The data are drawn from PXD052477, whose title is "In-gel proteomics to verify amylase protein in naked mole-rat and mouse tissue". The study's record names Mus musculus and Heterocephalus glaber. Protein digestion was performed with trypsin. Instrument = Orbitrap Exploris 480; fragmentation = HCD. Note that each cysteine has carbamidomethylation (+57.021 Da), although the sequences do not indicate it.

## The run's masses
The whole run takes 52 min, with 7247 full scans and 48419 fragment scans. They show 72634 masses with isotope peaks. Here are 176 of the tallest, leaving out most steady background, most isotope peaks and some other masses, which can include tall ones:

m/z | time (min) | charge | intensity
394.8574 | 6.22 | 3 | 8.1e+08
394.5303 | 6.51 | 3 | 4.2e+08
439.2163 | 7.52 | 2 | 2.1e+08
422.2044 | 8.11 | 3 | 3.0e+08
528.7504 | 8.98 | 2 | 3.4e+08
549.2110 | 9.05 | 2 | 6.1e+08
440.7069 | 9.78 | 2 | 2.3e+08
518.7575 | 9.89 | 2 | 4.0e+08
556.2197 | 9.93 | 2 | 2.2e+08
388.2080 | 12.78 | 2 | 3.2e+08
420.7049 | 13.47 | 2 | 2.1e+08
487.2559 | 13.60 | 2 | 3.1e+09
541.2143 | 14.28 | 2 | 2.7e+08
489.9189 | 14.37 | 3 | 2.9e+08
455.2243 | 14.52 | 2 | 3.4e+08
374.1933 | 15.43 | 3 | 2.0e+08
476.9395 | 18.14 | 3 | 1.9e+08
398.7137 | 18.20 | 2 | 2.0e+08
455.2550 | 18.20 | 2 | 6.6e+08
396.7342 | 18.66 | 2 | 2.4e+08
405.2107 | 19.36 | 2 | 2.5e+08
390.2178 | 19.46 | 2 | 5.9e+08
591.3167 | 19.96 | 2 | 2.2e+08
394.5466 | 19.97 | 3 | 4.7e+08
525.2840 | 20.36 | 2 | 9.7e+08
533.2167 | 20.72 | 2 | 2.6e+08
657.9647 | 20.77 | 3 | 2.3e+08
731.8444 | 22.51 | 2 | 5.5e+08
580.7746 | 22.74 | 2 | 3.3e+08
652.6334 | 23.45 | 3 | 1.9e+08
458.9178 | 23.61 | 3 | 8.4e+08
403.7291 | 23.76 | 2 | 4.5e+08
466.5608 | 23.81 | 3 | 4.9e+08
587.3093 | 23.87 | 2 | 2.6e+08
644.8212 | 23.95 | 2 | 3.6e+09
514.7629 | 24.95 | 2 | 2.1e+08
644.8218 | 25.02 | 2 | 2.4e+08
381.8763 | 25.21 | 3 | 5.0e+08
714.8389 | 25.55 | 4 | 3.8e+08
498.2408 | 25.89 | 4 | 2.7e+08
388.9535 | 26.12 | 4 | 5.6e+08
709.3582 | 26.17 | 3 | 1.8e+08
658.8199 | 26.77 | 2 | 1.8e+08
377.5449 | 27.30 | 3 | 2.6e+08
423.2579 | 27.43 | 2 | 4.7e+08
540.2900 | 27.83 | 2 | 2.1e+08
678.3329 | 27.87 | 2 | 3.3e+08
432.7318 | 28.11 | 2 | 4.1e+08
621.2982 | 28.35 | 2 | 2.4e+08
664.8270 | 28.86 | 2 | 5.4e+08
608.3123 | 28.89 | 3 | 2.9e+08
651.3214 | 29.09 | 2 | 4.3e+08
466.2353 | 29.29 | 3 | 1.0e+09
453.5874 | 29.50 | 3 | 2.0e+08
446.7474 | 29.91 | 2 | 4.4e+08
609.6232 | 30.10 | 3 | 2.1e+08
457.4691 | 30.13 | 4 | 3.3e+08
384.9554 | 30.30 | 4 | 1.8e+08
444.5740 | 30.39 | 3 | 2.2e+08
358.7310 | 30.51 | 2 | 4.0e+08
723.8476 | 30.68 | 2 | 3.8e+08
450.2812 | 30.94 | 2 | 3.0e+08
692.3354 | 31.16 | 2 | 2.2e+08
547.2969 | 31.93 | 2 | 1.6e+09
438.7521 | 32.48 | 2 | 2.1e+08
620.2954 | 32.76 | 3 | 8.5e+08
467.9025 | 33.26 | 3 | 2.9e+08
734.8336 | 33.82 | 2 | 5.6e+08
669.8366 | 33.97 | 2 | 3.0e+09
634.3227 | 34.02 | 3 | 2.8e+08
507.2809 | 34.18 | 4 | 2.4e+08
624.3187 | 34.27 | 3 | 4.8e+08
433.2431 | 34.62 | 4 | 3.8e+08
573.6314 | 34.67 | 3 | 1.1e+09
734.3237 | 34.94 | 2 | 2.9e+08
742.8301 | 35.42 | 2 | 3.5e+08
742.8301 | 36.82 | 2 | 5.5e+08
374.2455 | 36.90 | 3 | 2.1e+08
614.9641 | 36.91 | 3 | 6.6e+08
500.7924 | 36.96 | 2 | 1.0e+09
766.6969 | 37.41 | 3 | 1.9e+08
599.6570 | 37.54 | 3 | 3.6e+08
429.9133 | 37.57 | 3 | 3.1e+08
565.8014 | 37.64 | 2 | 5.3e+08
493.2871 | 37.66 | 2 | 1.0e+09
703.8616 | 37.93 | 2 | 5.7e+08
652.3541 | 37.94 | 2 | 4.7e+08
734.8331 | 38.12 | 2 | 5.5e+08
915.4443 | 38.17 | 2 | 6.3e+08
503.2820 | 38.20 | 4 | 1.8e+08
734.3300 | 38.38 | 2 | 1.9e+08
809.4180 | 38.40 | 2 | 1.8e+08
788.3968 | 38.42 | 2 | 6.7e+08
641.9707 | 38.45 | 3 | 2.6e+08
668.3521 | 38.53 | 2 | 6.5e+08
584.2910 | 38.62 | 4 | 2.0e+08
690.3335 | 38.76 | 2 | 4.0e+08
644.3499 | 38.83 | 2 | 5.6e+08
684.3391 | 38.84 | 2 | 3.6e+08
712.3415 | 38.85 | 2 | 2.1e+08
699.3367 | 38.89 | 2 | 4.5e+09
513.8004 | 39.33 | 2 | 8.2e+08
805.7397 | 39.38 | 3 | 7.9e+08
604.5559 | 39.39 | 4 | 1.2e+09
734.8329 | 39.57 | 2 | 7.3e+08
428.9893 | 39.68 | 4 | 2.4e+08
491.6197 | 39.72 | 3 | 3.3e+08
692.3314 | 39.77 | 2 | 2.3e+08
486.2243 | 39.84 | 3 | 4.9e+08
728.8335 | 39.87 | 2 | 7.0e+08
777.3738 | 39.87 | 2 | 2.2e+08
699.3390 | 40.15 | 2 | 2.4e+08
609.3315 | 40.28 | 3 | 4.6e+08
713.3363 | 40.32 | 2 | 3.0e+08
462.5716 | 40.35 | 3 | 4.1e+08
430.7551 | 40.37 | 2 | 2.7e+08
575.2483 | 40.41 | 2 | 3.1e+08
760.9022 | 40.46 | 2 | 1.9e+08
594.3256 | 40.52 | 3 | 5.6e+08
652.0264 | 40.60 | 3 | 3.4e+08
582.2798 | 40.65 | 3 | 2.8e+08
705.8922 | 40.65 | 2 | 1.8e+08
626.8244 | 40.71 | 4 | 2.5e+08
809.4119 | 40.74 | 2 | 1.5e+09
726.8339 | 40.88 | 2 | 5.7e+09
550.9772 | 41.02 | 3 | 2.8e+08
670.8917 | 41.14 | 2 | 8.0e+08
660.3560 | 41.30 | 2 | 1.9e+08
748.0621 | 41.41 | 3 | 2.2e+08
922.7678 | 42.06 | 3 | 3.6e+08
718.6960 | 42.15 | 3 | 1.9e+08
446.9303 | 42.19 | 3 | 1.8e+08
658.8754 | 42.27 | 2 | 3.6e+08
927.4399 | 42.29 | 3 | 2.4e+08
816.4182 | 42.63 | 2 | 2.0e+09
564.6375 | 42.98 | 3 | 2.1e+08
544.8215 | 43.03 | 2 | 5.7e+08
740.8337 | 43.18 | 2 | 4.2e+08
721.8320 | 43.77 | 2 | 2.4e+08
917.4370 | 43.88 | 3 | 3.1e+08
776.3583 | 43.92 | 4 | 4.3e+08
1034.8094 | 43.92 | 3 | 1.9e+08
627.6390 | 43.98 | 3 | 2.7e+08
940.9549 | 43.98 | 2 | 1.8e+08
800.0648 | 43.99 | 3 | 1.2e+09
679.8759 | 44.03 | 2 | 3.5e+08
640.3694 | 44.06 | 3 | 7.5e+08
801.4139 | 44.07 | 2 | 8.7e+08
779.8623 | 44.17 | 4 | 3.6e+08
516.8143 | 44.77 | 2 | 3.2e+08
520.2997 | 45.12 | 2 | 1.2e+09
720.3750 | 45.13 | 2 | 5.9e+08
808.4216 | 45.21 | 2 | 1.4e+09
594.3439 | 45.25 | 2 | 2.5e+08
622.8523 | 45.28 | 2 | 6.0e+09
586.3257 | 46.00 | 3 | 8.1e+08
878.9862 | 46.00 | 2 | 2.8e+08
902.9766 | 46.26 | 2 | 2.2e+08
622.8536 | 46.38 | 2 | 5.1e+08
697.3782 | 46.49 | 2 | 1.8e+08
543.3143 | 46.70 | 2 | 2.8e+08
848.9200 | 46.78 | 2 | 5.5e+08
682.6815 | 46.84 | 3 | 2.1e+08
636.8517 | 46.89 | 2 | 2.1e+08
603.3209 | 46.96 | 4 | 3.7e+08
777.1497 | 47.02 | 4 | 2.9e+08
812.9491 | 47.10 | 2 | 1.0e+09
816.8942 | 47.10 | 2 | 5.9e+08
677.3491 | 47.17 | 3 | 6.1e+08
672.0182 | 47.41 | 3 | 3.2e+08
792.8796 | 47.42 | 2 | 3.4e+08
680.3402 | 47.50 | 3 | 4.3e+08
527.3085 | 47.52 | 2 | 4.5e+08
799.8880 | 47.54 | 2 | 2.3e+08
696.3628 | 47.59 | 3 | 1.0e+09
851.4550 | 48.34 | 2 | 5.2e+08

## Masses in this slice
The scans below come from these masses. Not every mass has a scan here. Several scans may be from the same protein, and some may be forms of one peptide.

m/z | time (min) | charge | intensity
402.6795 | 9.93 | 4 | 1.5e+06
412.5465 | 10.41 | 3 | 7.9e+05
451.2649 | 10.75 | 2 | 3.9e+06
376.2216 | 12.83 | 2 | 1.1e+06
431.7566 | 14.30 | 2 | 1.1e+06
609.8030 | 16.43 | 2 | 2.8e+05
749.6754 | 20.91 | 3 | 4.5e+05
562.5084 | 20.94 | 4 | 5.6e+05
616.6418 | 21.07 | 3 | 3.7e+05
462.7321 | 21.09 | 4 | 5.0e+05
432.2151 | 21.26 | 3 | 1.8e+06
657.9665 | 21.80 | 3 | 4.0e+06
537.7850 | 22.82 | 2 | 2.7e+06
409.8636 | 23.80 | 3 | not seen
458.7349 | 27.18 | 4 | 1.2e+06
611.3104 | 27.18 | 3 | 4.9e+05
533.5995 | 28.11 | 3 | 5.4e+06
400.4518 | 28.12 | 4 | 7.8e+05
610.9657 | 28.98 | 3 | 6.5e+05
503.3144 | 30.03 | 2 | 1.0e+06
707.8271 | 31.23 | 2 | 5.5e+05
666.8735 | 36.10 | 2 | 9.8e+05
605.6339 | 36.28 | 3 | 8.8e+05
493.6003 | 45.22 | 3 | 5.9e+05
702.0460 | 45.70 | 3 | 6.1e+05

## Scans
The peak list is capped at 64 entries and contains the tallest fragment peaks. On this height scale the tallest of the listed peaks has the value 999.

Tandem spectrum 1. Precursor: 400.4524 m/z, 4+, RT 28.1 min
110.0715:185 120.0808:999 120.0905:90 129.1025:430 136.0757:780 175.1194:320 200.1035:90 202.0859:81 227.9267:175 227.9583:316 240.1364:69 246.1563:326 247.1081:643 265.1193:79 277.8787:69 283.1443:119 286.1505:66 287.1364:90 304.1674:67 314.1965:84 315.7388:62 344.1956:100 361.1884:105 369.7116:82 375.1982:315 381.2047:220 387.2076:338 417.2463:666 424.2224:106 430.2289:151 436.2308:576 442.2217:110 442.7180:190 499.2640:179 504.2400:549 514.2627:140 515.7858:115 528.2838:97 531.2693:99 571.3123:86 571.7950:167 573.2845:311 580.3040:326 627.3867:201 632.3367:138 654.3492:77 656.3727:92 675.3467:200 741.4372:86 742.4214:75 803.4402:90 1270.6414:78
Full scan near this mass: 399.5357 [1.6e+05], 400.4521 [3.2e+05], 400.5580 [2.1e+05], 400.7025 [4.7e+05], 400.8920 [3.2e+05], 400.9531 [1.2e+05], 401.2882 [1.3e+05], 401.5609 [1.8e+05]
Peptide candidates:
* EYFERLEKEEAR (prob. 99%)
From: cAMP-dependent protein kinase type I-alpha regulatory subunit (Prkar1a, Q9DBC7, Mus musculus)
Peak labels:
110.0715 185 unassigned
120.0808 999 Imm-F
120.0905 90 unassigned
129.1025 430 unassigned
136.0757 780 Imm-Y
175.1194 320 y1
200.1035 90 unassigned
202.0859 81 unassigned
227.9267 175 unassigned
227.9583 316 unassigned
240.1364 69 unassigned
246.1563 326 y2
247.1081 643 unassigned
265.1193 79 a2
277.8787 69 unassigned
283.1443 119 unassigned
286.1505 66 internal ER
287.1364 90 unassigned
304.1674 67 unassigned
314.1965 84 unassigned
315.7388 62 unassigned
344.1956 100 y8+++
361.1884 105 unassigned
369.7116 82 unassigned
375.1982 315 y3
381.2047 220 unassigned
387.2076 338 y9+++
417.2463 666 unassigned
424.2224 106 unassigned
430.2289 151 unassigned
436.2308 576 y10+++
442.2217 110 unassigned
442.7180 190 unassigned
499.2640 179 unassigned
504.2400 549 y4
514.2627 140 unassigned
515.7858 115 y8++
528.2838 97 unassigned
531.2693 99 unassigned
571.3123 86 unassigned
571.7950 167 y9-NH3++
573.2845 311 unassigned
580.3040 326 y9++
627.3867 201 unassigned
632.3367 138 y5
654.3492 77 unassigned
656.3727 92 unassigned
675.3467 200 unassigned
741.4372 86 unassigned
742.4214 75 unassigned
803.4402 90 unassigned
1270.6414 78 unassigned

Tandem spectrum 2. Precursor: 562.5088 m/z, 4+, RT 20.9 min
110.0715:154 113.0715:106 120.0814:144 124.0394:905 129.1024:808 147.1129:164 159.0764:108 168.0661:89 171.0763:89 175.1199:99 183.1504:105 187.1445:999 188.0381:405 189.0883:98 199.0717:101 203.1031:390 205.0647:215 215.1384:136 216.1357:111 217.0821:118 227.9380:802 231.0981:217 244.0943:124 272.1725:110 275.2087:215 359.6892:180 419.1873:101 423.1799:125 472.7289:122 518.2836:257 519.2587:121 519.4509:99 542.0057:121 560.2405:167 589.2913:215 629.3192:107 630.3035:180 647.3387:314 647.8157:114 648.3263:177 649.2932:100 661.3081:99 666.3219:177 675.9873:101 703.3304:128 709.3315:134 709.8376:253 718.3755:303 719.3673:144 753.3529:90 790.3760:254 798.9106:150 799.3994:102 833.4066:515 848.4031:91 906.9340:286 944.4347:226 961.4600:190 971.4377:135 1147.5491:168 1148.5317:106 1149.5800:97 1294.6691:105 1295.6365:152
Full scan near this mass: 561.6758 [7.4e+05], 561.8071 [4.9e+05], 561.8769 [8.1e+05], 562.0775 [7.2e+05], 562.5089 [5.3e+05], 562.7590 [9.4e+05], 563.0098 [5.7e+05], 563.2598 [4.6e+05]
Peptide candidates:
* GM(ox)TESESSKFSVQDAENEKK (prob. 99%)
From: Zinc transporter ZIP10 (Slc39a10, Q6P5F6, Mus musculus)
Peak labels:
110.0715 154 unassigned
113.0715 106 unassigned
120.0814 144 Imm-F
124.0394 905 unassigned
129.1024 808 y1-H2O
147.1129 164 y1
159.0764 108 unassigned
168.0661 89 unassigned
171.0763 89 unassigned
175.1199 99 unassigned
183.1504 105 unassigned
187.1445 999 unassigned
188.0381 405 unassigned
189.0883 98 unassigned
199.0717 101 unassigned
203.1031 390 unassigned
205.0647 215 b2
215.1384 136 unassigned
216.1357 111 unassigned
217.0821 118 unassigned
227.9380 802 unassigned
231.0981 217 unassigned
244.0943 124 unassigned
272.1725 110 unassigned
275.2087 215 y2
359.6892 180 y6++
419.1873 101 unassigned
423.1799 125 unassigned
472.7289 122 y8-NH3++
518.2836 257 y4
519.2587 121 unassigned
519.4509 99 unassigned
542.0057 121 unassigned
560.2405 167 unassigned
589.2913 215 unassigned
629.3192 107 y5-H2O
630.3035 180 y5-NH3
647.3387 314 y5
647.8157 114 y11++
648.3263 177 unassigned
649.2932 100 unassigned
661.3081 99 unassigned
666.3219 177 unassigned
675.9873 101 unassigned
703.3304 128 unassigned
709.3315 134 unassigned
709.8376 253 unassigned
718.3755 303 y6
719.3673 144 unassigned
753.3529 90 unassigned
790.3760 254 y14-NH3++
798.9106 150 y14++
799.3994 102 unassigned
833.4066 515 y7
848.4031 91 unassigned
906.9340 286 y16++
944.4347 226 y8-NH3
961.4600 190 y8
971.4377 135 y17++
1147.5491 168 y10
1148.5317 106 unassigned
1149.5800 97 unassigned
1294.6691 105 unassigned
1295.6365 152 unassigned

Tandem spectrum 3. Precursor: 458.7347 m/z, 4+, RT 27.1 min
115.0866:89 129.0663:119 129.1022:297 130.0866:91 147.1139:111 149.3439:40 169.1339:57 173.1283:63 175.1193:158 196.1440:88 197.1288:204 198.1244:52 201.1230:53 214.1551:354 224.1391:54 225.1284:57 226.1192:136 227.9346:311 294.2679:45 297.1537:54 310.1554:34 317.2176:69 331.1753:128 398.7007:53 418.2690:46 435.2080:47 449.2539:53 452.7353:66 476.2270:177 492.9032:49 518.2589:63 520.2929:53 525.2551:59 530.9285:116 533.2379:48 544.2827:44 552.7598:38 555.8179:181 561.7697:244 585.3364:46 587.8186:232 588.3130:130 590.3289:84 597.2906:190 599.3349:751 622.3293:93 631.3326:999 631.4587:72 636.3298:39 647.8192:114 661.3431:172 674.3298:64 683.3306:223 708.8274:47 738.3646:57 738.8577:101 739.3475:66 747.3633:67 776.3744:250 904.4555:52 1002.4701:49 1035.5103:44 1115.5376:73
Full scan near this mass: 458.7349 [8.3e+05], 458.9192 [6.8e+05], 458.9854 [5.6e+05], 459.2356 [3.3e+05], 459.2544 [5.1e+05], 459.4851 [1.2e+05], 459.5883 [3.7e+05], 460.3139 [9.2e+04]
Peptide candidates:
* QIPQATASMKDGKWDR (prob. 99%)
From: D-3-phosphoglycerate dehydrogenase (Phgdh, Q61753, Mus musculus)
Peak labels:
115.0866 89 unassigned
129.0663 119 unassigned
129.1022 297 unassigned
130.0866 91 unassigned
147.1139 111 unassigned
149.3439 40 unassigned
169.1339 57 unassigned
173.1283 63 unassigned
175.1193 158 y1
196.1440 88 unassigned
197.1288 204 unassigned
198.1244 52 unassigned
201.1230 53 unassigned
214.1551 354 a2
224.1391 54 b2-H2O
225.1284 57 unassigned
226.1192 136 unassigned
227.9346 311 unassigned
294.2679 45 unassigned
297.1537 54 internal PQA
310.1554 34 unassigned
317.2176 69 unassigned
331.1753 128 y5++
398.7007 53 unassigned
418.2690 46 unassigned
435.2080 47 unassigned
449.2539 53 b4-H2O
452.7353 66 y7++
476.2270 177 y3
492.9032 49 unassigned
518.2589 63 y8++
520.2929 53 b5-H2O
525.2551 59 unassigned
530.9285 116 y14+++
533.2379 48 unassigned
544.2827 44 unassigned
552.7598 38 y9-H2O++
555.8179 181 unassigned
561.7697 244 y9++
585.3364 46 unassigned
587.8186 232 unassigned
588.3130 130 unassigned
590.3289 84 unassigned
597.2906 190 y10++
599.3349 751 unassigned
622.3293 93 b6-NH3
631.3326 999 unassigned
631.4587 72 unassigned
636.3298 39 unassigned
647.8192 114 y11++
661.3431 172 y5
674.3298 64 y12-H2O++
683.3306 223 y12++
708.8274 47 unassigned
738.3646 57 y13-H2O++
738.8577 101 y13-NH3++
739.3475 66 unassigned
747.3633 67 y13++
776.3744 250 y6
904.4555 52 y7
1002.4701 49 unassigned
1035.5103 44 y8
1115.5376 73 unassigned

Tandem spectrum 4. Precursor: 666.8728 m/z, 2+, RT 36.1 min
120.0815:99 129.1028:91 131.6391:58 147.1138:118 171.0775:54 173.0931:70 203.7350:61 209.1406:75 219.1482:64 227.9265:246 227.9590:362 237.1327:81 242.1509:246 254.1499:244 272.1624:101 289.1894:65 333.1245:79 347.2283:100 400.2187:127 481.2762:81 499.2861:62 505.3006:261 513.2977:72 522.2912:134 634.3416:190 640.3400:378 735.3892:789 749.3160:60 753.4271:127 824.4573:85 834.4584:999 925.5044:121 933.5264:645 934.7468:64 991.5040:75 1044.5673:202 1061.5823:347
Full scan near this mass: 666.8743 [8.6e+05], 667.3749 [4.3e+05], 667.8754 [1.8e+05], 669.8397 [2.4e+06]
Peptide candidates:
* GTIQVVTQ(deam)GTSLK (prob. 99%)
From: D-3-phosphoglycerate dehydrogenase (Phgdh, Q61753, Mus musculus)
Peak labels:
120.0815 99 unassigned
129.1028 91 y1-H2O
131.6391 58 unassigned
147.1138 118 y1
171.0775 54 unassigned
173.0931 70 unassigned
203.7350 61 unassigned
209.1406 75 unassigned
219.1482 64 unassigned
227.9265 246 unassigned
227.9590 362 unassigned
237.1327 81 unassigned
242.1509 246 internal IQ
254.1499 244 b3-H2O
272.1624 101 b3
289.1894 65 unassigned
333.1245 79 unassigned
347.2283 100 y3
400.2187 127 b4
481.2762 81 b5-H2O
499.2861 62 b5
505.3006 261 y5
513.2977 72 unassigned
522.2912 134 y10-H2O++
634.3416 190 y6
640.3400 378 unassigned
735.3892 789 y7
749.3160 60 unassigned
753.4271 127 unassigned
824.4573 85 unassigned
834.4584 999 y8
925.5044 121 unassigned
933.5264 645 y9
934.7468 64 unassigned
991.5040 75 unassigned
1044.5673 202 y10-NH3
1061.5823 347 y10

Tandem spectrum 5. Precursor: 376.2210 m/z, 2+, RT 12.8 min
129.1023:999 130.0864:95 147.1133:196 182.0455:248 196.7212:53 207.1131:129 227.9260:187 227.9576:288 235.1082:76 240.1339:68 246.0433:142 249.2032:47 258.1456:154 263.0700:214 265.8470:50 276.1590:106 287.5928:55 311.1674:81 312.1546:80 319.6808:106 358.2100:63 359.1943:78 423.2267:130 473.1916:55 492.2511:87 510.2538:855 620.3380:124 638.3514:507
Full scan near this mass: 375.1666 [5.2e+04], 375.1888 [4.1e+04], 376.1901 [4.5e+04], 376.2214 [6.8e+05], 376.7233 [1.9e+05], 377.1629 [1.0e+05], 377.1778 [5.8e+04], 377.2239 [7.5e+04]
Peptide candidates: no reliable match

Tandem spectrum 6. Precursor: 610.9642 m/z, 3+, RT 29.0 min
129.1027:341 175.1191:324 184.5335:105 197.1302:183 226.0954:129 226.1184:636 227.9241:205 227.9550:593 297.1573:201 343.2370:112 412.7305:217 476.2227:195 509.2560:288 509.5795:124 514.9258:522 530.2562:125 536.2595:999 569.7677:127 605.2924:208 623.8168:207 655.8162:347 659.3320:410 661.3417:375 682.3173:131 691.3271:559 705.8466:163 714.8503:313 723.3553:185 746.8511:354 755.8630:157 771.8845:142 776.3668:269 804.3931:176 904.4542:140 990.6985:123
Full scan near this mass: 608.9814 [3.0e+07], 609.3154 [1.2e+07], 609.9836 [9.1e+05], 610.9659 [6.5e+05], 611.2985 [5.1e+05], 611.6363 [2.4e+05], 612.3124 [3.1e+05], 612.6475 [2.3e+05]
Compared with scan 3, this peptide measures about 1.04 Da lighter. Recurring here: scan 3's y1, y3, y5, y6 and y7.
Peptide candidates:
* (pyro)-QIPQATASM(ox)KDGKWDR (prob. 99%)
From: D-3-phosphoglycerate dehydrogenase (Phgdh, Q61753, Mus musculus)
Peak labels:
129.1027 341 unassigned
175.1191 324 y1
184.5335 105 unassigned
197.1302 183 a2
226.0954 129 unassigned
226.1184 636 unassigned
227.9241 205 unassigned
227.9550 593 unassigned
297.1573 201 internal PQA
343.2370 112 unassigned
412.7305 217 unassigned
476.2227 195 y3
509.2560 288 unassigned
509.5795 124 unassigned
514.9258 522 unassigned
530.2562 125 unassigned
536.2595 999 y14+++
569.7677 127 y9++
605.2924 208 y10++
623.8168 207 unassigned
655.8162 347 y11++
659.3320 410 y12-CH4SO++
661.3417 375 y5
682.3173 131 y12-H2O++
691.3271 559 y12++
705.8466 163 unassigned
714.8503 313 unassigned
723.3553 185 unassigned
746.8511 354 y13-NH3++
755.8630 157 unassigned
771.8845 142 unassigned
776.3668 269 y6
804.3931 176 unassigned
904.4542 140 y7
990.6985 123 unassigned

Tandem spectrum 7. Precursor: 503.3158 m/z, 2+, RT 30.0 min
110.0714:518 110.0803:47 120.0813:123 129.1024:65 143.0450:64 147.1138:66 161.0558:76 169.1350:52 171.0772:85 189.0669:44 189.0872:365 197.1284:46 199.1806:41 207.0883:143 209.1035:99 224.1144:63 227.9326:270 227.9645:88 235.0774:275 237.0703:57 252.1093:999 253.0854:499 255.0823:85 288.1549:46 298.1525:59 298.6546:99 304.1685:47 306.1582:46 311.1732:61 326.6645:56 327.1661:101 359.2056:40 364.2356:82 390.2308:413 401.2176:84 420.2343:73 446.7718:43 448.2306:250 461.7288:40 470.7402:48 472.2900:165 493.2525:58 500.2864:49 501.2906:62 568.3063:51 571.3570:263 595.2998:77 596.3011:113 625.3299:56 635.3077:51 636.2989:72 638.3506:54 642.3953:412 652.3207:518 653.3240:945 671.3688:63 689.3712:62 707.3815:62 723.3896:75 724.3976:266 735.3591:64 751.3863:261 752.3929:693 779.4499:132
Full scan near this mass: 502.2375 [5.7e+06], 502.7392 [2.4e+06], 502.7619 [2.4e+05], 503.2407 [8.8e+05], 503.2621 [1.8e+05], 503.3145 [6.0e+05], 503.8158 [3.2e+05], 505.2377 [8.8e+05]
Peptide candidates:
* LLHAVLSPR (prob. 99%)
From: Regulator of G protein signaling 7 (Rgs7, Q80XD3, Mus musculus)
Peak labels:
110.0714 518 Imm-H
110.0803 47 unassigned
120.0813 123 unassigned
129.1024 65 unassigned
143.0450 64 unassigned
147.1138 66 unassigned
161.0558 76 unassigned
169.1350 52 unassigned
171.0772 85 unassigned
189.0669 44 unassigned
189.0872 365 unassigned
197.1284 46 unassigned
199.1806 41 a2
207.0883 143 unassigned
209.1035 99 unassigned
224.1144 63 unassigned
227.9326 270 unassigned
227.9645 88 unassigned
235.0774 275 unassigned
237.0703 57 unassigned
252.1093 999 unassigned
253.0854 499 unassigned
255.0823 85 unassigned
288.1549 46 unassigned
298.1525 59 unassigned
298.6546 99 unassigned
304.1685 47 unassigned
306.1582 46 unassigned
311.1732 61 unassigned
326.6645 56 unassigned
327.1661 101 unassigned
359.2056 40 y3
364.2356 82 b3
390.2308 413 y7++
401.2176 84 unassigned
420.2343 73 unassigned
446.7718 43 y8++
448.2306 250 unassigned
461.7288 40 unassigned
470.7402 48 unassigned
472.2900 165 y4
493.2525 58 unassigned
500.2864 49 unassigned
501.2906 62 unassigned
568.3063 51 unassigned
571.3570 263 y5
595.2998 77 unassigned
596.3011 113 unassigned
625.3299 56 unassigned
635.3077 51 unassigned
636.2989 72 unassigned
638.3506 54 unassigned
642.3953 412 y6
652.3207 518 unassigned
653.3240 945 unassigned
671.3688 63 unassigned
689.3712 62 unassigned
707.3815 62 unassigned
723.3896 75 unassigned
724.3976 266 unassigned
735.3591 64 unassigned
751.3863 261 unassigned
752.3929 693 unassigned
779.4499 132 y7
Probable co-eluting peptide: HNPVFGVM(ox)S (2+, m/z 502.24): 252.1093 b2 | 253.0854 y2 | 448.2306 b4 | 595.2998 b5 | 652.3207 b6 | 751.3863 b7

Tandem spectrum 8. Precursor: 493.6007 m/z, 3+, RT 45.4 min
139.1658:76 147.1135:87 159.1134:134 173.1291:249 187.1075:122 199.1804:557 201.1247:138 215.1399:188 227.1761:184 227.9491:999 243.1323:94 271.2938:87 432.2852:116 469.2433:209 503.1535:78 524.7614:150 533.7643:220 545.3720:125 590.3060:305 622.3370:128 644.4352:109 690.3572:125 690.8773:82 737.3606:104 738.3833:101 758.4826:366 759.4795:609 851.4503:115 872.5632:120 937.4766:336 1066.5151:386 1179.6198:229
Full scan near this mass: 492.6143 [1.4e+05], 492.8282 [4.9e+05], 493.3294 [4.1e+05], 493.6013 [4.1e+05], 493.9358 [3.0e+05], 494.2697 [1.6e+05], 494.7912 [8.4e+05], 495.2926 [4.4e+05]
Peptide candidates:
* VSILESLDKW(kyn)ER (prob. 85%)
From: cAMP-dependent protein kinase type I-alpha regulatory subunit (Prkar1a, Q9DBC7, Mus musculus)
Peak labels:
139.1658 76 unassigned
147.1135 87 unassigned
159.1134 134 a2
173.1291 249 unassigned
187.1075 122 b2
199.1804 557 unassigned
201.1247 138 unassigned
215.1399 188 unassigned
227.1761 184 unassigned
227.9491 999 unassigned
243.1323 94 unassigned
271.2938 87 unassigned
432.2852 116 unassigned
469.2433 209 y7++
503.1535 78 unassigned
524.7614 150 y8-H2O++
533.7643 220 y8++
545.3720 125 unassigned
590.3060 305 y9++
622.3370 128 y4
644.4352 109 unassigned
690.3572 125 y11++
690.8773 82 unassigned
737.3606 104 y5
738.3833 101 unassigned
758.4826 366 unassigned
759.4795 609 unassigned
851.4503 115 unassigned
872.5632 120 unassigned
937.4766 336 y7
1066.5151 386 y8
1179.6198 229 y9

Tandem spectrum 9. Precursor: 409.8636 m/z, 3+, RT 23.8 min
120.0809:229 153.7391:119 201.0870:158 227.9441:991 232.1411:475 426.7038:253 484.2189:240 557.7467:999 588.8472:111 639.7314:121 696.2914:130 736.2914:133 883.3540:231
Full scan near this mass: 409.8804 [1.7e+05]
Peptide candidates:
* LFDRYGEN(deam)GR (prob. 98%)
From: Zinc transporter ZIP10 (Slc39a10, Q6P5F6, Mus musculus)
Peak labels:
120.0809 229 Imm-F
153.7391 119 unassigned
201.0870 158 unassigned
227.9441 991 unassigned
232.1411 475 y2
426.7038 253 y7++
484.2189 240 y8++
557.7467 999 y9++
588.8472 111 unassigned
639.7314 121 unassigned
696.2914 130 y6
736.2914 133 unassigned
883.3540 231 unassigned

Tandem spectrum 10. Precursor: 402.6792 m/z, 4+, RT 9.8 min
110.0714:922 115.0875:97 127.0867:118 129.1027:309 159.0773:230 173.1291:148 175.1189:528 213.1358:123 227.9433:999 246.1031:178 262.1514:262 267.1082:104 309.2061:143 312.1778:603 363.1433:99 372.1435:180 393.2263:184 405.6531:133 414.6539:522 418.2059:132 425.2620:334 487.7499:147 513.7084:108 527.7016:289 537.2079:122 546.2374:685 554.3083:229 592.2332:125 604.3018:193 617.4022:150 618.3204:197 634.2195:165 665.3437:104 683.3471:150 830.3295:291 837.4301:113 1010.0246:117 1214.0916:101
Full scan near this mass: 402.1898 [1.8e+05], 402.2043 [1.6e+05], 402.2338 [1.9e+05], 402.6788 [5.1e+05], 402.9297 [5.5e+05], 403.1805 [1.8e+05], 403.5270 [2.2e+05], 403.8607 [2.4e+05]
Peptide candidates:
* HEDHDHGPEELHR (prob. 99%)
From: Zinc transporter ZIP10 (Slc39a10, Q6P5F6, Mus musculus)
Peak labels:
110.0714 922 Imm-H
115.0875 97 unassigned
127.0867 118 unassigned
129.1027 309 unassigned
159.0773 230 unassigned
173.1291 148 unassigned
175.1189 528 y1
213.1358 123 y3++
227.9433 999 unassigned
246.1031 178 unassigned
262.1514 262 unassigned
267.1082 104 b2
309.2061 143 unassigned
312.1778 603 y2
363.1433 99 unassigned
372.1435 180 unassigned
393.2263 184 unassigned
405.6531 133 b7-H2O++
414.6539 522 b7++
418.2059 132 unassigned
425.2620 334 y3
487.7499 147 y8++
513.7084 108 unassigned
527.7016 289 b9++
537.2079 122 unassigned
546.2374 685 unassigned
554.3083 229 y4
592.2332 125 b10++
604.3018 193 unassigned
617.4022 150 unassigned
618.3204 197 unassigned
634.2195 165 b5
665.3437 104 y5-H2O
683.3471 150 y5
830.3295 291 unassigned
837.4301 113 y7
1010.0246 117 unassigned
1214.0916 101 unassigned

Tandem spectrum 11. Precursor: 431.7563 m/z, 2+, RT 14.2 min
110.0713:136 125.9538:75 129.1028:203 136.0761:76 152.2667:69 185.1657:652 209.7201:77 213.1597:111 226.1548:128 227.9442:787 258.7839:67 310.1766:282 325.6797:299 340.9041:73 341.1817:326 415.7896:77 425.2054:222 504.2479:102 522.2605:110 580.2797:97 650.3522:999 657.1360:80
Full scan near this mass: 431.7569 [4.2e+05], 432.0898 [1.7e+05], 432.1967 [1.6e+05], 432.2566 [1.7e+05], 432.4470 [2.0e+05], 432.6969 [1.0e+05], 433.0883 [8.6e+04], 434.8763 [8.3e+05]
Peptide candidates:
* VIPKDYK (prob. 35%)
From: cAMP-dependent protein kinase type I-alpha regulatory subunit (Prkar1a, Q9DBC7, Mus musculus) (or a close relative), if the peptide is right
Peak labels:
110.0713 136 unassigned
125.9538 75 unassigned
129.1028 203 y1-H2O
136.0761 76 Imm-Y
152.2667 69 unassigned
185.1657 652 a2
209.7201 77 unassigned
213.1597 111 b2
226.1548 128 internal PK
227.9442 787 unassigned
258.7839 67 unassigned
310.1766 282 y2
325.6797 299 y5++
340.9041 73 unassigned
341.1817 326 internal PKD
415.7896 77 unassigned
425.2054 222 y3
504.2479 102 internal PKDY
522.2605 110 unassigned
580.2797 97 unassigned
650.3522 999 y5
657.1360 80 unassigned

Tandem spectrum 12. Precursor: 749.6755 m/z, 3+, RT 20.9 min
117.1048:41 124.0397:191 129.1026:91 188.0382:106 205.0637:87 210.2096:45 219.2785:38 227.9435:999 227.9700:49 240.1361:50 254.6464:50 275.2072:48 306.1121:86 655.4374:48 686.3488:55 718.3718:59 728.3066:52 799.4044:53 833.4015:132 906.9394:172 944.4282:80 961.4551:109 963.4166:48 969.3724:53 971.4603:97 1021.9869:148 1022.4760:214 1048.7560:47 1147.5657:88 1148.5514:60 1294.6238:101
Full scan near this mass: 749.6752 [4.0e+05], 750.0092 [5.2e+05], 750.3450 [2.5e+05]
The same neutral mass as scan 2, in a different charge state and at about the same time. Recurring here: that scan's b2, y2, y6, y7, y8, y10 and y16++.
Peptide candidates:
* GM(ox)TESESSKFSVQDAENEKK (prob. 90%)
From: Zinc transporter ZIP10 (Slc39a10, Q6P5F6, Mus musculus)
Peak labels:
117.1048 41 unassigned
124.0397 191 unassigned
129.1026 91 y1-H2O
188.0382 106 unassigned
205.0637 87 b2
210.2096 45 unassigned
219.2785 38 unassigned
227.9435 999 unassigned
227.9700 49 unassigned
240.1361 50 unassigned
254.6464 50 unassigned
275.2072 48 y2
306.1121 86 b3
655.4374 48 unassigned
686.3488 55 unassigned
718.3718 59 y6
728.3066 52 unassigned
799.4044 53 unassigned
833.4015 132 y7
906.9394 172 y16++
944.4282 80 y8-NH3
961.4551 109 y8
963.4166 48 unassigned
969.3724 53 unassigned
971.4603 97 y17++
1021.9869 148 y18++
1022.4760 214 unassigned
1048.7560 47 unassigned
1147.5657 88 y10
1148.5514 60 unassigned
1294.6238 101 y11

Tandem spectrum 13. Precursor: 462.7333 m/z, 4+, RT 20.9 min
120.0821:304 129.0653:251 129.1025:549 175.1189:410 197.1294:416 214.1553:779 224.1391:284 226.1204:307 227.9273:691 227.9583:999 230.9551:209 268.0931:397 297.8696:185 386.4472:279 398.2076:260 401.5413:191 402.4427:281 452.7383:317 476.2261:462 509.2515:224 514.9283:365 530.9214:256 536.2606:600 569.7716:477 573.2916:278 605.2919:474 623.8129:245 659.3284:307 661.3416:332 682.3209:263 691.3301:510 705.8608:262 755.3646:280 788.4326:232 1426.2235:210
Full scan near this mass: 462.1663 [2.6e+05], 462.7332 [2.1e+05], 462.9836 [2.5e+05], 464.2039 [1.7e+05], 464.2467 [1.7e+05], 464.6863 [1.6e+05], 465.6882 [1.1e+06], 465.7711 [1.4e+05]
Against scan 3, the neutral mass is about 15.99 Da heavier. Shared peaks include scan 3's y1, y3, y5 and y7++. Moved by the same mass, divided by the ion's charge: that scan's y9++ to 569.7716, y10++ to 605.2919, y12++ to 691.3301, y13++ to 755.3646, y14+++ to 536.2606.
Peptide candidates:
* QIPQATASM(ox)KDGKWDR (prob. 99%)
From: D-3-phosphoglycerate dehydrogenase (Phgdh, Q61753, Mus musculus)
Peak labels:
120.0821 304 unassigned
129.0653 251 unassigned
129.1025 549 unassigned
175.1189 410 y1
197.1294 416 unassigned
214.1553 779 a2
224.1391 284 b2-H2O
226.1204 307 internal PQ
227.9273 691 unassigned
227.9583 999 unassigned
230.9551 209 unassigned
268.0931 397 unassigned
297.8696 185 unassigned
386.4472 279 unassigned
398.2076 260 unassigned
401.5413 191 unassigned
402.4427 281 unassigned
452.7383 317 y7++
476.2261 462 y3
509.2515 224 unassigned
514.9283 365 unassigned
530.9214 256 unassigned
536.2606 600 y14+++
569.7716 477 y9++
573.2916 278 y10-CH4SO++
605.2919 474 y10++
623.8129 245 unassigned
659.3284 307 y12-CH4SO++
661.3416 332 y5
682.3209 263 y12-H2O++
691.3301 510 y12++
705.8608 262 unassigned
755.3646 280 y13++
788.4326 232 unassigned
1426.2235 210 unassigned

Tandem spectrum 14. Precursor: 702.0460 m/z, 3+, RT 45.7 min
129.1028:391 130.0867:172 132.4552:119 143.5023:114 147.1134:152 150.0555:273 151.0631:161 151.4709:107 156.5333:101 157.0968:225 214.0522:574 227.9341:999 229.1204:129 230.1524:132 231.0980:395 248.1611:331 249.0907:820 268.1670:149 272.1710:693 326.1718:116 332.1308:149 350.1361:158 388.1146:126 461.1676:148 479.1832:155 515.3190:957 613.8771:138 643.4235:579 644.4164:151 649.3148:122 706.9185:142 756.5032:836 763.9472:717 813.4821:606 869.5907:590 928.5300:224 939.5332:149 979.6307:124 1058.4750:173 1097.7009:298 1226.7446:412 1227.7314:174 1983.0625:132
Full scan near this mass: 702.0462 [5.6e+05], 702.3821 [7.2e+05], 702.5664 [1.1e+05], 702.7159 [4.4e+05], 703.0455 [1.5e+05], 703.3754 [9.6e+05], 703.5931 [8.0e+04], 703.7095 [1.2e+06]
Peptide candidates:
* TM(ox)TEVGGSVEDLILKGPITK (prob. 99%)
From: Cathepsin D (Ctsd, P18242, Mus musculus)
Peak labels:
129.1028 391 y1-H2O
130.0867 172 y1-NH3
132.4552 119 unassigned
143.5023 114 unassigned
147.1134 152 y1
150.0555 273 unassigned
151.0631 161 unassigned
151.4709 107 unassigned
156.5333 101 unassigned
157.0968 225 internal VG
214.0522 574 unassigned
227.9341 999 unassigned
229.1204 129 internal EV
230.1524 132 y2-H2O
231.0980 395 internal TE
248.1611 331 y2
249.0907 820 b2
268.1670 149 internal GPI
272.1710 693 unassigned
326.1718 116 unassigned
332.1308 149 b3-H2O
350.1361 158 b3
388.1146 126 unassigned
461.1676 148 b4-H2O
479.1832 155 b4
515.3190 957 y5
613.8771 138 y11++
643.4235 579 y6
644.4164 151 unassigned
649.3148 122 unassigned
706.9185 142 y13++
756.5032 836 y7
763.9472 717 y15++
813.4821 606 y16++
869.5907 590 y8
928.5300 224 y18++
939.5332 149 unassigned
979.6307 124 unassigned
1058.4750 173 b11-CH4SO
1097.7009 298 y10
1226.7446 412 y11
1227.7314 174 unassigned
1983.0625 132 unassigned

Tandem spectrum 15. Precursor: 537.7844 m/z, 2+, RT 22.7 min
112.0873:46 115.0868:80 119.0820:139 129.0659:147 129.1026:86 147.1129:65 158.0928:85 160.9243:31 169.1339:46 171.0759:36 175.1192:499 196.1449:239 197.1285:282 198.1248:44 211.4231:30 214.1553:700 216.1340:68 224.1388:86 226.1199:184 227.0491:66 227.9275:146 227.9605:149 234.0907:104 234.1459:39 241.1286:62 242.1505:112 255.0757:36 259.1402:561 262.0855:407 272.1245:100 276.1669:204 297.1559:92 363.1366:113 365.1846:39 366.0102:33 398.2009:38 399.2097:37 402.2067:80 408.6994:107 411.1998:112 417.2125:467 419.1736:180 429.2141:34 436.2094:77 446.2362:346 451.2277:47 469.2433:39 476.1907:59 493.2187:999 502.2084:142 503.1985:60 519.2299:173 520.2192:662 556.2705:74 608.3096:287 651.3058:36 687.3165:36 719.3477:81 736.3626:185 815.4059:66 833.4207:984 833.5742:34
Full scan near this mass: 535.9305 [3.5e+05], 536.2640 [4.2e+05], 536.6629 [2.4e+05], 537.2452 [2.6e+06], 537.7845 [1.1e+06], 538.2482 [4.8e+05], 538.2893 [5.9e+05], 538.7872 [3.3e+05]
Peptide candidates:
* QIPQATASMK (prob. 95%)
From: D-3-phosphoglycerate dehydrogenase (Phgdh, Q61753, Mus musculus)
Peak labels:
112.0873 46 unassigned
115.0868 80 unassigned
119.0820 139 unassigned
129.0659 147 unassigned
129.1026 86 y1-H2O
147.1129 65 y1
158.0928 85 unassigned
160.9243 31 unassigned
169.1339 46 unassigned
171.0759 36 unassigned
175.1192 499 unassigned
196.1449 239 unassigned
197.1285 282 unassigned
198.1248 44 unassigned
211.4231 30 unassigned
214.1553 700 a2
216.1340 68 unassigned
224.1388 86 b2-H2O
226.1199 184 unassigned
227.0491 66 unassigned
227.9275 146 unassigned
227.9605 149 unassigned
234.0907 104 unassigned
234.1459 39 unassigned
241.1286 62 unassigned
242.1505 112 b2
255.0757 36 unassigned
259.1402 561 unassigned
262.0855 407 unassigned
272.1245 100 unassigned
276.1669 204 unassigned
297.1559 92 internal PQA
363.1366 113 unassigned
365.1846 39 y3
366.0102 33 unassigned
398.2009 38 internal PQAT
399.2097 37 unassigned
402.2067 80 unassigned
408.6994 107 y8-NH3++
411.1998 112 unassigned
417.2125 467 y8++
419.1736 180 unassigned
429.2141 34 unassigned
436.2094 77 unassigned
446.2362 346 unassigned
451.2277 47 unassigned
469.2433 39 internal PQATA
476.1907 59 unassigned
493.2187 999 unassigned
502.2084 142 unassigned
503.1985 60 unassigned
519.2299 173 unassigned
520.2192 662 unassigned
556.2705 74 internal PQATAS
608.3096 287 y6
651.3058 36 unassigned
687.3165 36 unassigned
719.3477 81 y7-NH3
736.3626 185 y7
815.4059 66 y8-H2O
833.4207 984 y8
833.5742 34 unassigned

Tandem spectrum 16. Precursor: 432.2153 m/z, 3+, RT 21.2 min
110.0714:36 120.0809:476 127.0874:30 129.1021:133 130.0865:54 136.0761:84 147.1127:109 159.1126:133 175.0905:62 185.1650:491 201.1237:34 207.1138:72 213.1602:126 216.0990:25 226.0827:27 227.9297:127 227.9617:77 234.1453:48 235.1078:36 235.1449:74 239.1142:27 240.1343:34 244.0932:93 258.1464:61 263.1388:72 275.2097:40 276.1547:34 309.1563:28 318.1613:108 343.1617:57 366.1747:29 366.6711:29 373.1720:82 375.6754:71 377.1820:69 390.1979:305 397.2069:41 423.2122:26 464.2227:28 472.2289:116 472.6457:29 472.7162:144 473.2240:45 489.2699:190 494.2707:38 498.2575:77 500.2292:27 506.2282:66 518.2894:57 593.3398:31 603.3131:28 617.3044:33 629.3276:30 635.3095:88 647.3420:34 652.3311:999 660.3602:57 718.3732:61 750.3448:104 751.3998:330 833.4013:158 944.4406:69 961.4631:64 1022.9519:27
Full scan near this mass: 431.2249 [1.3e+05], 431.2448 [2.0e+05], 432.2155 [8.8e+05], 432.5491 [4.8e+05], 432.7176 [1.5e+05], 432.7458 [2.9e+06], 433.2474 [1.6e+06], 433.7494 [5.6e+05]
Against scan 12, the neutral mass is about 952.38 Da lighter. The peaks in common include that scan's y2, y6, y7 and y8.
Peptide candidates:
* FSVQDAENEKK (prob. 99%)
From: Zinc transporter ZIP10 (Slc39a10, Q6P5F6, Mus musculus)
Peak labels:
110.0714 36 unassigned
120.0809 476 Imm-F
127.0874 30 unassigned
129.1021 133 y1-H2O
130.0865 54 y1-NH3
136.0761 84 unassigned
147.1127 109 y1
159.1126 133 unassigned
175.0905 62 unassigned
185.1650 491 unassigned
201.1237 34 unassigned
207.1138 72 a2
213.1602 126 unassigned
216.0990 25 unassigned
226.0827 27 unassigned
227.9297 127 unassigned
227.9617 77 unassigned
234.1453 48 unassigned
235.1078 36 b2
235.1449 74 unassigned
239.1142 27 unassigned
240.1343 34 unassigned
244.0932 93 unassigned
258.1464 61 unassigned
263.1388 72 unassigned
275.2097 40 y2
276.1547 34 unassigned
309.1563 28 unassigned
318.1613 108 unassigned
343.1617 57 internal VQD
366.1747 29 unassigned
366.6711 29 unassigned
373.1720 82 unassigned
375.6754 71 unassigned
377.1820 69 unassigned
390.1979 305 unassigned
397.2069 41 unassigned
423.2122 26 unassigned
464.2227 28 unassigned
472.2289 116 y8-H2O++
472.6457 29 unassigned
472.7162 144 y8-NH3++
473.2240 45 unassigned
489.2699 190 unassigned
494.2707 38 unassigned
498.2575 77 unassigned
500.2292 27 unassigned
506.2282 66 unassigned
518.2894 57 y4
593.3398 31 unassigned
603.3131 28 unassigned
617.3044 33 unassigned
629.3276 30 y5-H2O
635.3095 88 unassigned
647.3420 34 y5
652.3311 999 unassigned
660.3602 57 unassigned
718.3732 61 y6
750.3448 104 unassigned
751.3998 330 unassigned
833.4013 158 y7
944.4406 69 y8-NH3
961.4631 64 y8
1022.9519 27 unassigned

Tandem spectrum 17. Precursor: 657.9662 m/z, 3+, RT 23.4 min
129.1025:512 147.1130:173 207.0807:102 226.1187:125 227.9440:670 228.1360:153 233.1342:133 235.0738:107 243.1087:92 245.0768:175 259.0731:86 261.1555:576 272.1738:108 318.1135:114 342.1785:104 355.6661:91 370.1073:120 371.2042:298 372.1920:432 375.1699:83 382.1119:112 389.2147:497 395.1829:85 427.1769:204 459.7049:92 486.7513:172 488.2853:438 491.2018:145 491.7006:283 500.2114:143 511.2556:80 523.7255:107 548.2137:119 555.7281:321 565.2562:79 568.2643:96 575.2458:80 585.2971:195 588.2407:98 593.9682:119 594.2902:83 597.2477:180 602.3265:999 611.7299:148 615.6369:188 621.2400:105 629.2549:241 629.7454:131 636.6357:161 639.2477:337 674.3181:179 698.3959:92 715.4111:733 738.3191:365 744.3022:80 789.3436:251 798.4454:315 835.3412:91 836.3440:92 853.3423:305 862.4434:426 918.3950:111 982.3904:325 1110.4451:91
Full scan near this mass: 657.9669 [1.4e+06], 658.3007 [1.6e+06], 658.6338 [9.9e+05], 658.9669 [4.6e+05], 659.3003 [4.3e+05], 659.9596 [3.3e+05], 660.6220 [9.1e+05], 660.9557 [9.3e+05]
Peptide candidates: unassigned

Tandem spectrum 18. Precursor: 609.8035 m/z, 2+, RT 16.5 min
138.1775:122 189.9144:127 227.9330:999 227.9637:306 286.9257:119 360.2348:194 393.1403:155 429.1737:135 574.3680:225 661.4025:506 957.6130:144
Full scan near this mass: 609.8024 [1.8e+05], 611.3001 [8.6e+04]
Peptide candidates:
* (pyro)-QSTEESTIGRK (prob. 90%)
From: Zinc transporter ZIP10 (Slc39a10, Q6P5F6, Mus musculus)
Peak labels:
138.1775 122 unassigned
189.9144 127 unassigned
227.9330 999 unassigned
227.9637 306 unassigned
286.9257 119 unassigned
360.2348 194 y3
393.1403 155 unassigned
429.1737 135 unassigned
574.3680 225 y5
661.4025 506 y6
957.6130 144 unassigned

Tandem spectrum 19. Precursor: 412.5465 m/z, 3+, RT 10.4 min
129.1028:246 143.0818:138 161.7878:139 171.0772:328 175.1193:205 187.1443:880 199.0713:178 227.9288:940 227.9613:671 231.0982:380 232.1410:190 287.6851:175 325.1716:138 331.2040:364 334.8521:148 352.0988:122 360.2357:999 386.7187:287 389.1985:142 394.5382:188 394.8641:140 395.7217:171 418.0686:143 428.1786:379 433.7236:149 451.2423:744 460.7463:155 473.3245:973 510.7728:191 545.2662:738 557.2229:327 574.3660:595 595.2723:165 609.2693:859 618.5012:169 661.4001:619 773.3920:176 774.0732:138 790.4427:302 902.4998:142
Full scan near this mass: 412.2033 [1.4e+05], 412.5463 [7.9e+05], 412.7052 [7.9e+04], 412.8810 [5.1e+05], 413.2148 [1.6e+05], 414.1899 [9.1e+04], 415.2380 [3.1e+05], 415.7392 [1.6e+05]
Compared with scan 18, the neutral mass is about 17.03 Da heavier. Recurring here: scan 18's y3, y5 and y6.
Peptide candidates:
* QSTEESTIGRK (prob. 99%)
From: Zinc transporter ZIP10 (Slc39a10, Q6P5F6, Mus musculus)
Peak labels:
129.1028 246 y1-H2O
143.0818 138 unassigned
161.7878 139 unassigned
171.0772 328 unassigned
175.1193 205 unassigned
187.1443 880 unassigned
199.0713 178 b2-NH3
227.9288 940 unassigned
227.9613 671 unassigned
231.0982 380 internal TE
232.1410 190 unassigned
287.6851 175 y5++
325.1716 138 unassigned
331.2040 364 y6++
334.8521 148 unassigned
352.0988 122 unassigned
360.2357 999 y3
386.7187 287 y7-H2O++
389.1985 142 unassigned
394.5382 188 unassigned
394.8641 140 unassigned
395.7217 171 y7++
418.0686 143 unassigned
428.1786 379 b4-H2O
433.7236 149 unassigned
451.2423 744 y8-H2O++
460.7463 155 unassigned
473.3245 973 y4
510.7728 191 y9++
545.2662 738 b10++
557.2229 327 b5-H2O
574.3660 595 y5
595.2723 165 unassigned
609.2693 859 unassigned
618.5012 169 unassigned
661.4001 619 y6
773.3920 176 unassigned
774.0732 138 unassigned
790.4427 302 y7
902.4998 142 unassigned

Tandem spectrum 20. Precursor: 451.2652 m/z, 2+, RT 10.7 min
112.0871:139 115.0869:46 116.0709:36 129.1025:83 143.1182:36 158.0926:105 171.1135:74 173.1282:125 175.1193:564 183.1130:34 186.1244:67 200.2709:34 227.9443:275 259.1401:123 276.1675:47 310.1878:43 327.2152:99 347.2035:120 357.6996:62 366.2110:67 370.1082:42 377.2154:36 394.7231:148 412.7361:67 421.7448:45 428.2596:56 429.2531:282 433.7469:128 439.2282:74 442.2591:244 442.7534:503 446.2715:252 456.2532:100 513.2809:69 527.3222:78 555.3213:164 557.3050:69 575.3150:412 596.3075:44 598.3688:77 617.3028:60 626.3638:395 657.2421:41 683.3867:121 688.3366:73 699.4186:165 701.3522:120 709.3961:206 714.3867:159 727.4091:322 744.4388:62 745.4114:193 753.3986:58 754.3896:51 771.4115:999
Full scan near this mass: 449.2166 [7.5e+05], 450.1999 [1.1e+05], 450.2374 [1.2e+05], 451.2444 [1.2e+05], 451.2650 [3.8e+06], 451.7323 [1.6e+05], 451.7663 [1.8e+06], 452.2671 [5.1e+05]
Peptide candidates:
* IGREVATR (prob. 99%)
From: D-3-phosphoglycerate dehydrogenase (Phgdh, Q61753, Mus musculus)
Peak labels:
112.0871 139 Imm-R-NH3
115.0869 46 unassigned
116.0709 36 unassigned
129.1025 83 unassigned
143.1182 36 a2
158.0926 105 y1-NH3
171.1135 74 b2
173.1282 125 unassigned
175.1193 564 y1
183.1130 34 unassigned
186.1244 67 unassigned
200.2709 34 unassigned
227.9443 275 unassigned
259.1401 123 y2-NH3
276.1675 47 y2
310.1878 43 b3-NH3
327.2152 99 b3
347.2035 120 y3
357.6996 62 y6-NH3++
366.2110 67 y6++
370.1082 42 unassigned
377.2154 36 unassigned
394.7231 148 y7++
412.7361 67 unassigned
421.7448 45 unassigned
428.2596 56 y4-H2O
429.2531 282 unassigned
433.7469 128 unassigned
439.2282 74 b4-NH3
442.2591 244 precursor-H2O++
442.7534 503 precursor-NH3++
446.2715 252 y4
456.2532 100 b4
513.2809 69 unassigned
527.3222 78 unassigned
555.3213 164 b5
557.3050 69 y5-H2O
575.3150 412 y5
596.3075 44 unassigned
598.3688 77 a6
617.3028 60 unassigned
626.3638 395 b6
657.2421 41 unassigned
683.3867 121 unassigned
688.3366 73 unassigned
699.4186 165 a7
701.3522 120 unassigned
709.3961 206 b7-H2O
714.3867 159 y6-NH3
727.4091 322 b7
744.4388 62 unassigned
745.4114 193 unassigned
753.3986 58 unassigned
754.3896 51 unassigned
771.4115 999 y7-NH3

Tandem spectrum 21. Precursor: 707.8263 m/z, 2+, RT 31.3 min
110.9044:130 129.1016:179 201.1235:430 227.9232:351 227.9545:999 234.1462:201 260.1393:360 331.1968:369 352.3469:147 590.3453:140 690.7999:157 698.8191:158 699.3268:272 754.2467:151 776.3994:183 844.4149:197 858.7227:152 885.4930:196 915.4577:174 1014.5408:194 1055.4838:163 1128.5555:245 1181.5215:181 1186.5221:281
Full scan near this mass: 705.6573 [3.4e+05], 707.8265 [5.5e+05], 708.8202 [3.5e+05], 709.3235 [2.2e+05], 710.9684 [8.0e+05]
Peptide candidates: unassigned

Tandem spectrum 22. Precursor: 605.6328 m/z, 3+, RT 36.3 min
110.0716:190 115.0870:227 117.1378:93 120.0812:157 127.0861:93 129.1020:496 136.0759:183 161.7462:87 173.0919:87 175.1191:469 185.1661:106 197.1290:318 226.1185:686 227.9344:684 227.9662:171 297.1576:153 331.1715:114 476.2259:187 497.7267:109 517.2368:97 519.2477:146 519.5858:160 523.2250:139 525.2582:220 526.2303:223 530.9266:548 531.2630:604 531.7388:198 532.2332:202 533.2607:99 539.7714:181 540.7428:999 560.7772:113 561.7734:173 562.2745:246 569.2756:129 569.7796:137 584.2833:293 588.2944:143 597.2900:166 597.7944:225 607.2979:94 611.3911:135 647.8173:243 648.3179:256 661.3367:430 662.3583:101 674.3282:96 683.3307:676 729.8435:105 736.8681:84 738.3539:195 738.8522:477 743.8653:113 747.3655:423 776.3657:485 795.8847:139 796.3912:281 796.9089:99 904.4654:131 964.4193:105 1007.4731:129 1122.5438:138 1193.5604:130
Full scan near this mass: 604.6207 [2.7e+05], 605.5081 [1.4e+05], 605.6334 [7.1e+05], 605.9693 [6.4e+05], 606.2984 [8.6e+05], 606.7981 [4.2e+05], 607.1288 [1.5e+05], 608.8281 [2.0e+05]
Against scan 6, the neutral mass is about 15.99 Da lighter. The peaks in common include scan 6's y1, y3, y5, y6 and y7. Moved by the same mass, divided by the ion's charge: that scan's y9++ to 561.7734, y10++ to 597.2900, y11++ to 647.8173, y12++ to 683.3307, y14+++ to 530.9266.
Peptide candidates:
* (pyro)-QIPQATASMKDGKWDR (prob. 99%)
From: D-3-phosphoglycerate dehydrogenase (Phgdh, Q61753, Mus musculus)
Peak labels:
110.0716 190 unassigned
115.0870 227 unassigned
117.1378 93 unassigned
120.0812 157 unassigned
127.0861 93 unassigned
129.1020 496 unassigned
136.0759 183 unassigned
161.7462 87 unassigned
173.0919 87 unassigned
175.1191 469 y1
185.1661 106 unassigned
197.1290 318 a2
226.1185 686 unassigned
227.9344 684 unassigned
227.9662 171 unassigned
297.1576 153 internal PQA
331.1715 114 y5++
476.2259 187 y3
497.7267 109 unassigned
517.2368 97 unassigned
519.2477 146 unassigned
519.5858 160 unassigned
523.2250 139 unassigned
525.2582 220 unassigned
526.2303 223 unassigned
530.9266 548 y14+++
531.2630 604 y14+++ isotope
531.7388 198 unassigned
532.2332 202 unassigned
533.2607 99 unassigned
539.7714 181 unassigned
540.7428 999 unassigned
560.7772 113 unassigned
561.7734 173 y9++
562.2745 246 unassigned
569.2756 129 b11-NH3++
569.7796 137 b11-NH3++ isotope
584.2833 293 unassigned
588.2944 143 y10-H2O++
597.2900 166 y10++
597.7944 225 y10++ isotope
607.2979 94 unassigned
611.3911 135 unassigned
647.8173 243 y11++
648.3179 256 y11++ isotope
661.3367 430 y5
662.3583 101 unassigned
674.3282 96 y12-H2O++
683.3307 676 y12++
729.8435 105 unassigned
736.8681 84 unassigned
738.3539 195 y13-H2O++
738.8522 477 y13-NH3++
743.8653 113 unassigned
747.3655 423 y13++
776.3657 485 y6
795.8847 139 y14++
796.3912 281 unassigned
796.9089 99 unassigned
904.4654 131 y7
964.4193 105 unassigned
1007.4731 129 unassigned
1122.5438 138 y9
1193.5604 130 y10

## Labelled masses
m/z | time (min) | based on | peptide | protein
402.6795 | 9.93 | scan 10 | HEDHDHGPEELHR | Slc39a10
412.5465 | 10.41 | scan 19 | QSTEESTIGRK | Slc39a10
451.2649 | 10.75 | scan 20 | IGREVATR | Phgdh
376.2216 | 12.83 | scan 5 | unknown | -
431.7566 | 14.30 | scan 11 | VIPKDYK (only a guess) | Prkar1a (or a close relative), if the peptide is right
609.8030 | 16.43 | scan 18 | (pyro)-QSTEESTIGRK | Slc39a10
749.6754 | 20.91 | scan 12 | GM(ox)TESESSKFSVQDAENEKK | Slc39a10
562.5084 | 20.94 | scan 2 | GM(ox)TESESSKFSVQDAENEKK | Slc39a10
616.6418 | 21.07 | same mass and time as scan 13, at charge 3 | QIPQATASM(ox)KDGKWDR | Phgdh
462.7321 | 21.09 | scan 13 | QIPQATASM(ox)KDGKWDR | Phgdh
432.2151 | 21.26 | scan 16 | FSVQDAENEKK | Slc39a10
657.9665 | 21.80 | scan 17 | unknown | -
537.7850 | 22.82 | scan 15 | QIPQATASMK | Phgdh
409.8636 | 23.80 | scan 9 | LFDRYGEN(deam)GR | Slc39a10
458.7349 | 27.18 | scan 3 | QIPQATASMKDGKWDR | Phgdh
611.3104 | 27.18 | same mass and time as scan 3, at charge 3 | QIPQATASMKDGKWDR | Phgdh
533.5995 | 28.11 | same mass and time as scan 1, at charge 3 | EYFERLEKEEAR | Prkar1a
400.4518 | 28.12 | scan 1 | EYFERLEKEEAR | Prkar1a
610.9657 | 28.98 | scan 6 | (pyro)-QIPQATASM(ox)KDGKWDR | Phgdh
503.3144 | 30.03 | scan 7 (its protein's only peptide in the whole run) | LLHAVLSPR | Rgs7 (rests on one peptide)
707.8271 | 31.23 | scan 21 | unknown | -
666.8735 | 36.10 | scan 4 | GTIQVVTQ(deam)GTSLK | Phgdh
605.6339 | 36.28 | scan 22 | (pyro)-QIPQATASMKDGKWDR | Phgdh
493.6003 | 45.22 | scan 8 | VSILESLDKW(kyn)ER | Prkar1a
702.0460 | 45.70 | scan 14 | TM(ox)TEVGGSVEDLILKGPITK | Ctsd

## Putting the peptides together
- Scans 1 and 8: 2 peptides of cAMP-dependent protein kinase type I-alpha regulatory subunit (Prkar1a, Q9DBC7, Mus musculus). These scans cover residues 52-63 and 253-264 of its 381 residues. Scan 11 may belong here too.
- Scans 2, 9, 10, 12, 16, 18 and 19: 5 peptides of Zinc transporter ZIP10 (Slc39a10, Q6P5F6, Mus musculus). These scans cover residues 26-38, 42-61, 67-76 and 536-546 of its 833 residues.
- Scans 3, 4, 6, 13, 15, 20 and 22: 4 peptides of D-3-phosphoglycerate dehydrogenase (Phgdh, Q61753, Mus musculus). These scans cover residues 120-135, 156-163 and 352-364 of its 533 residues.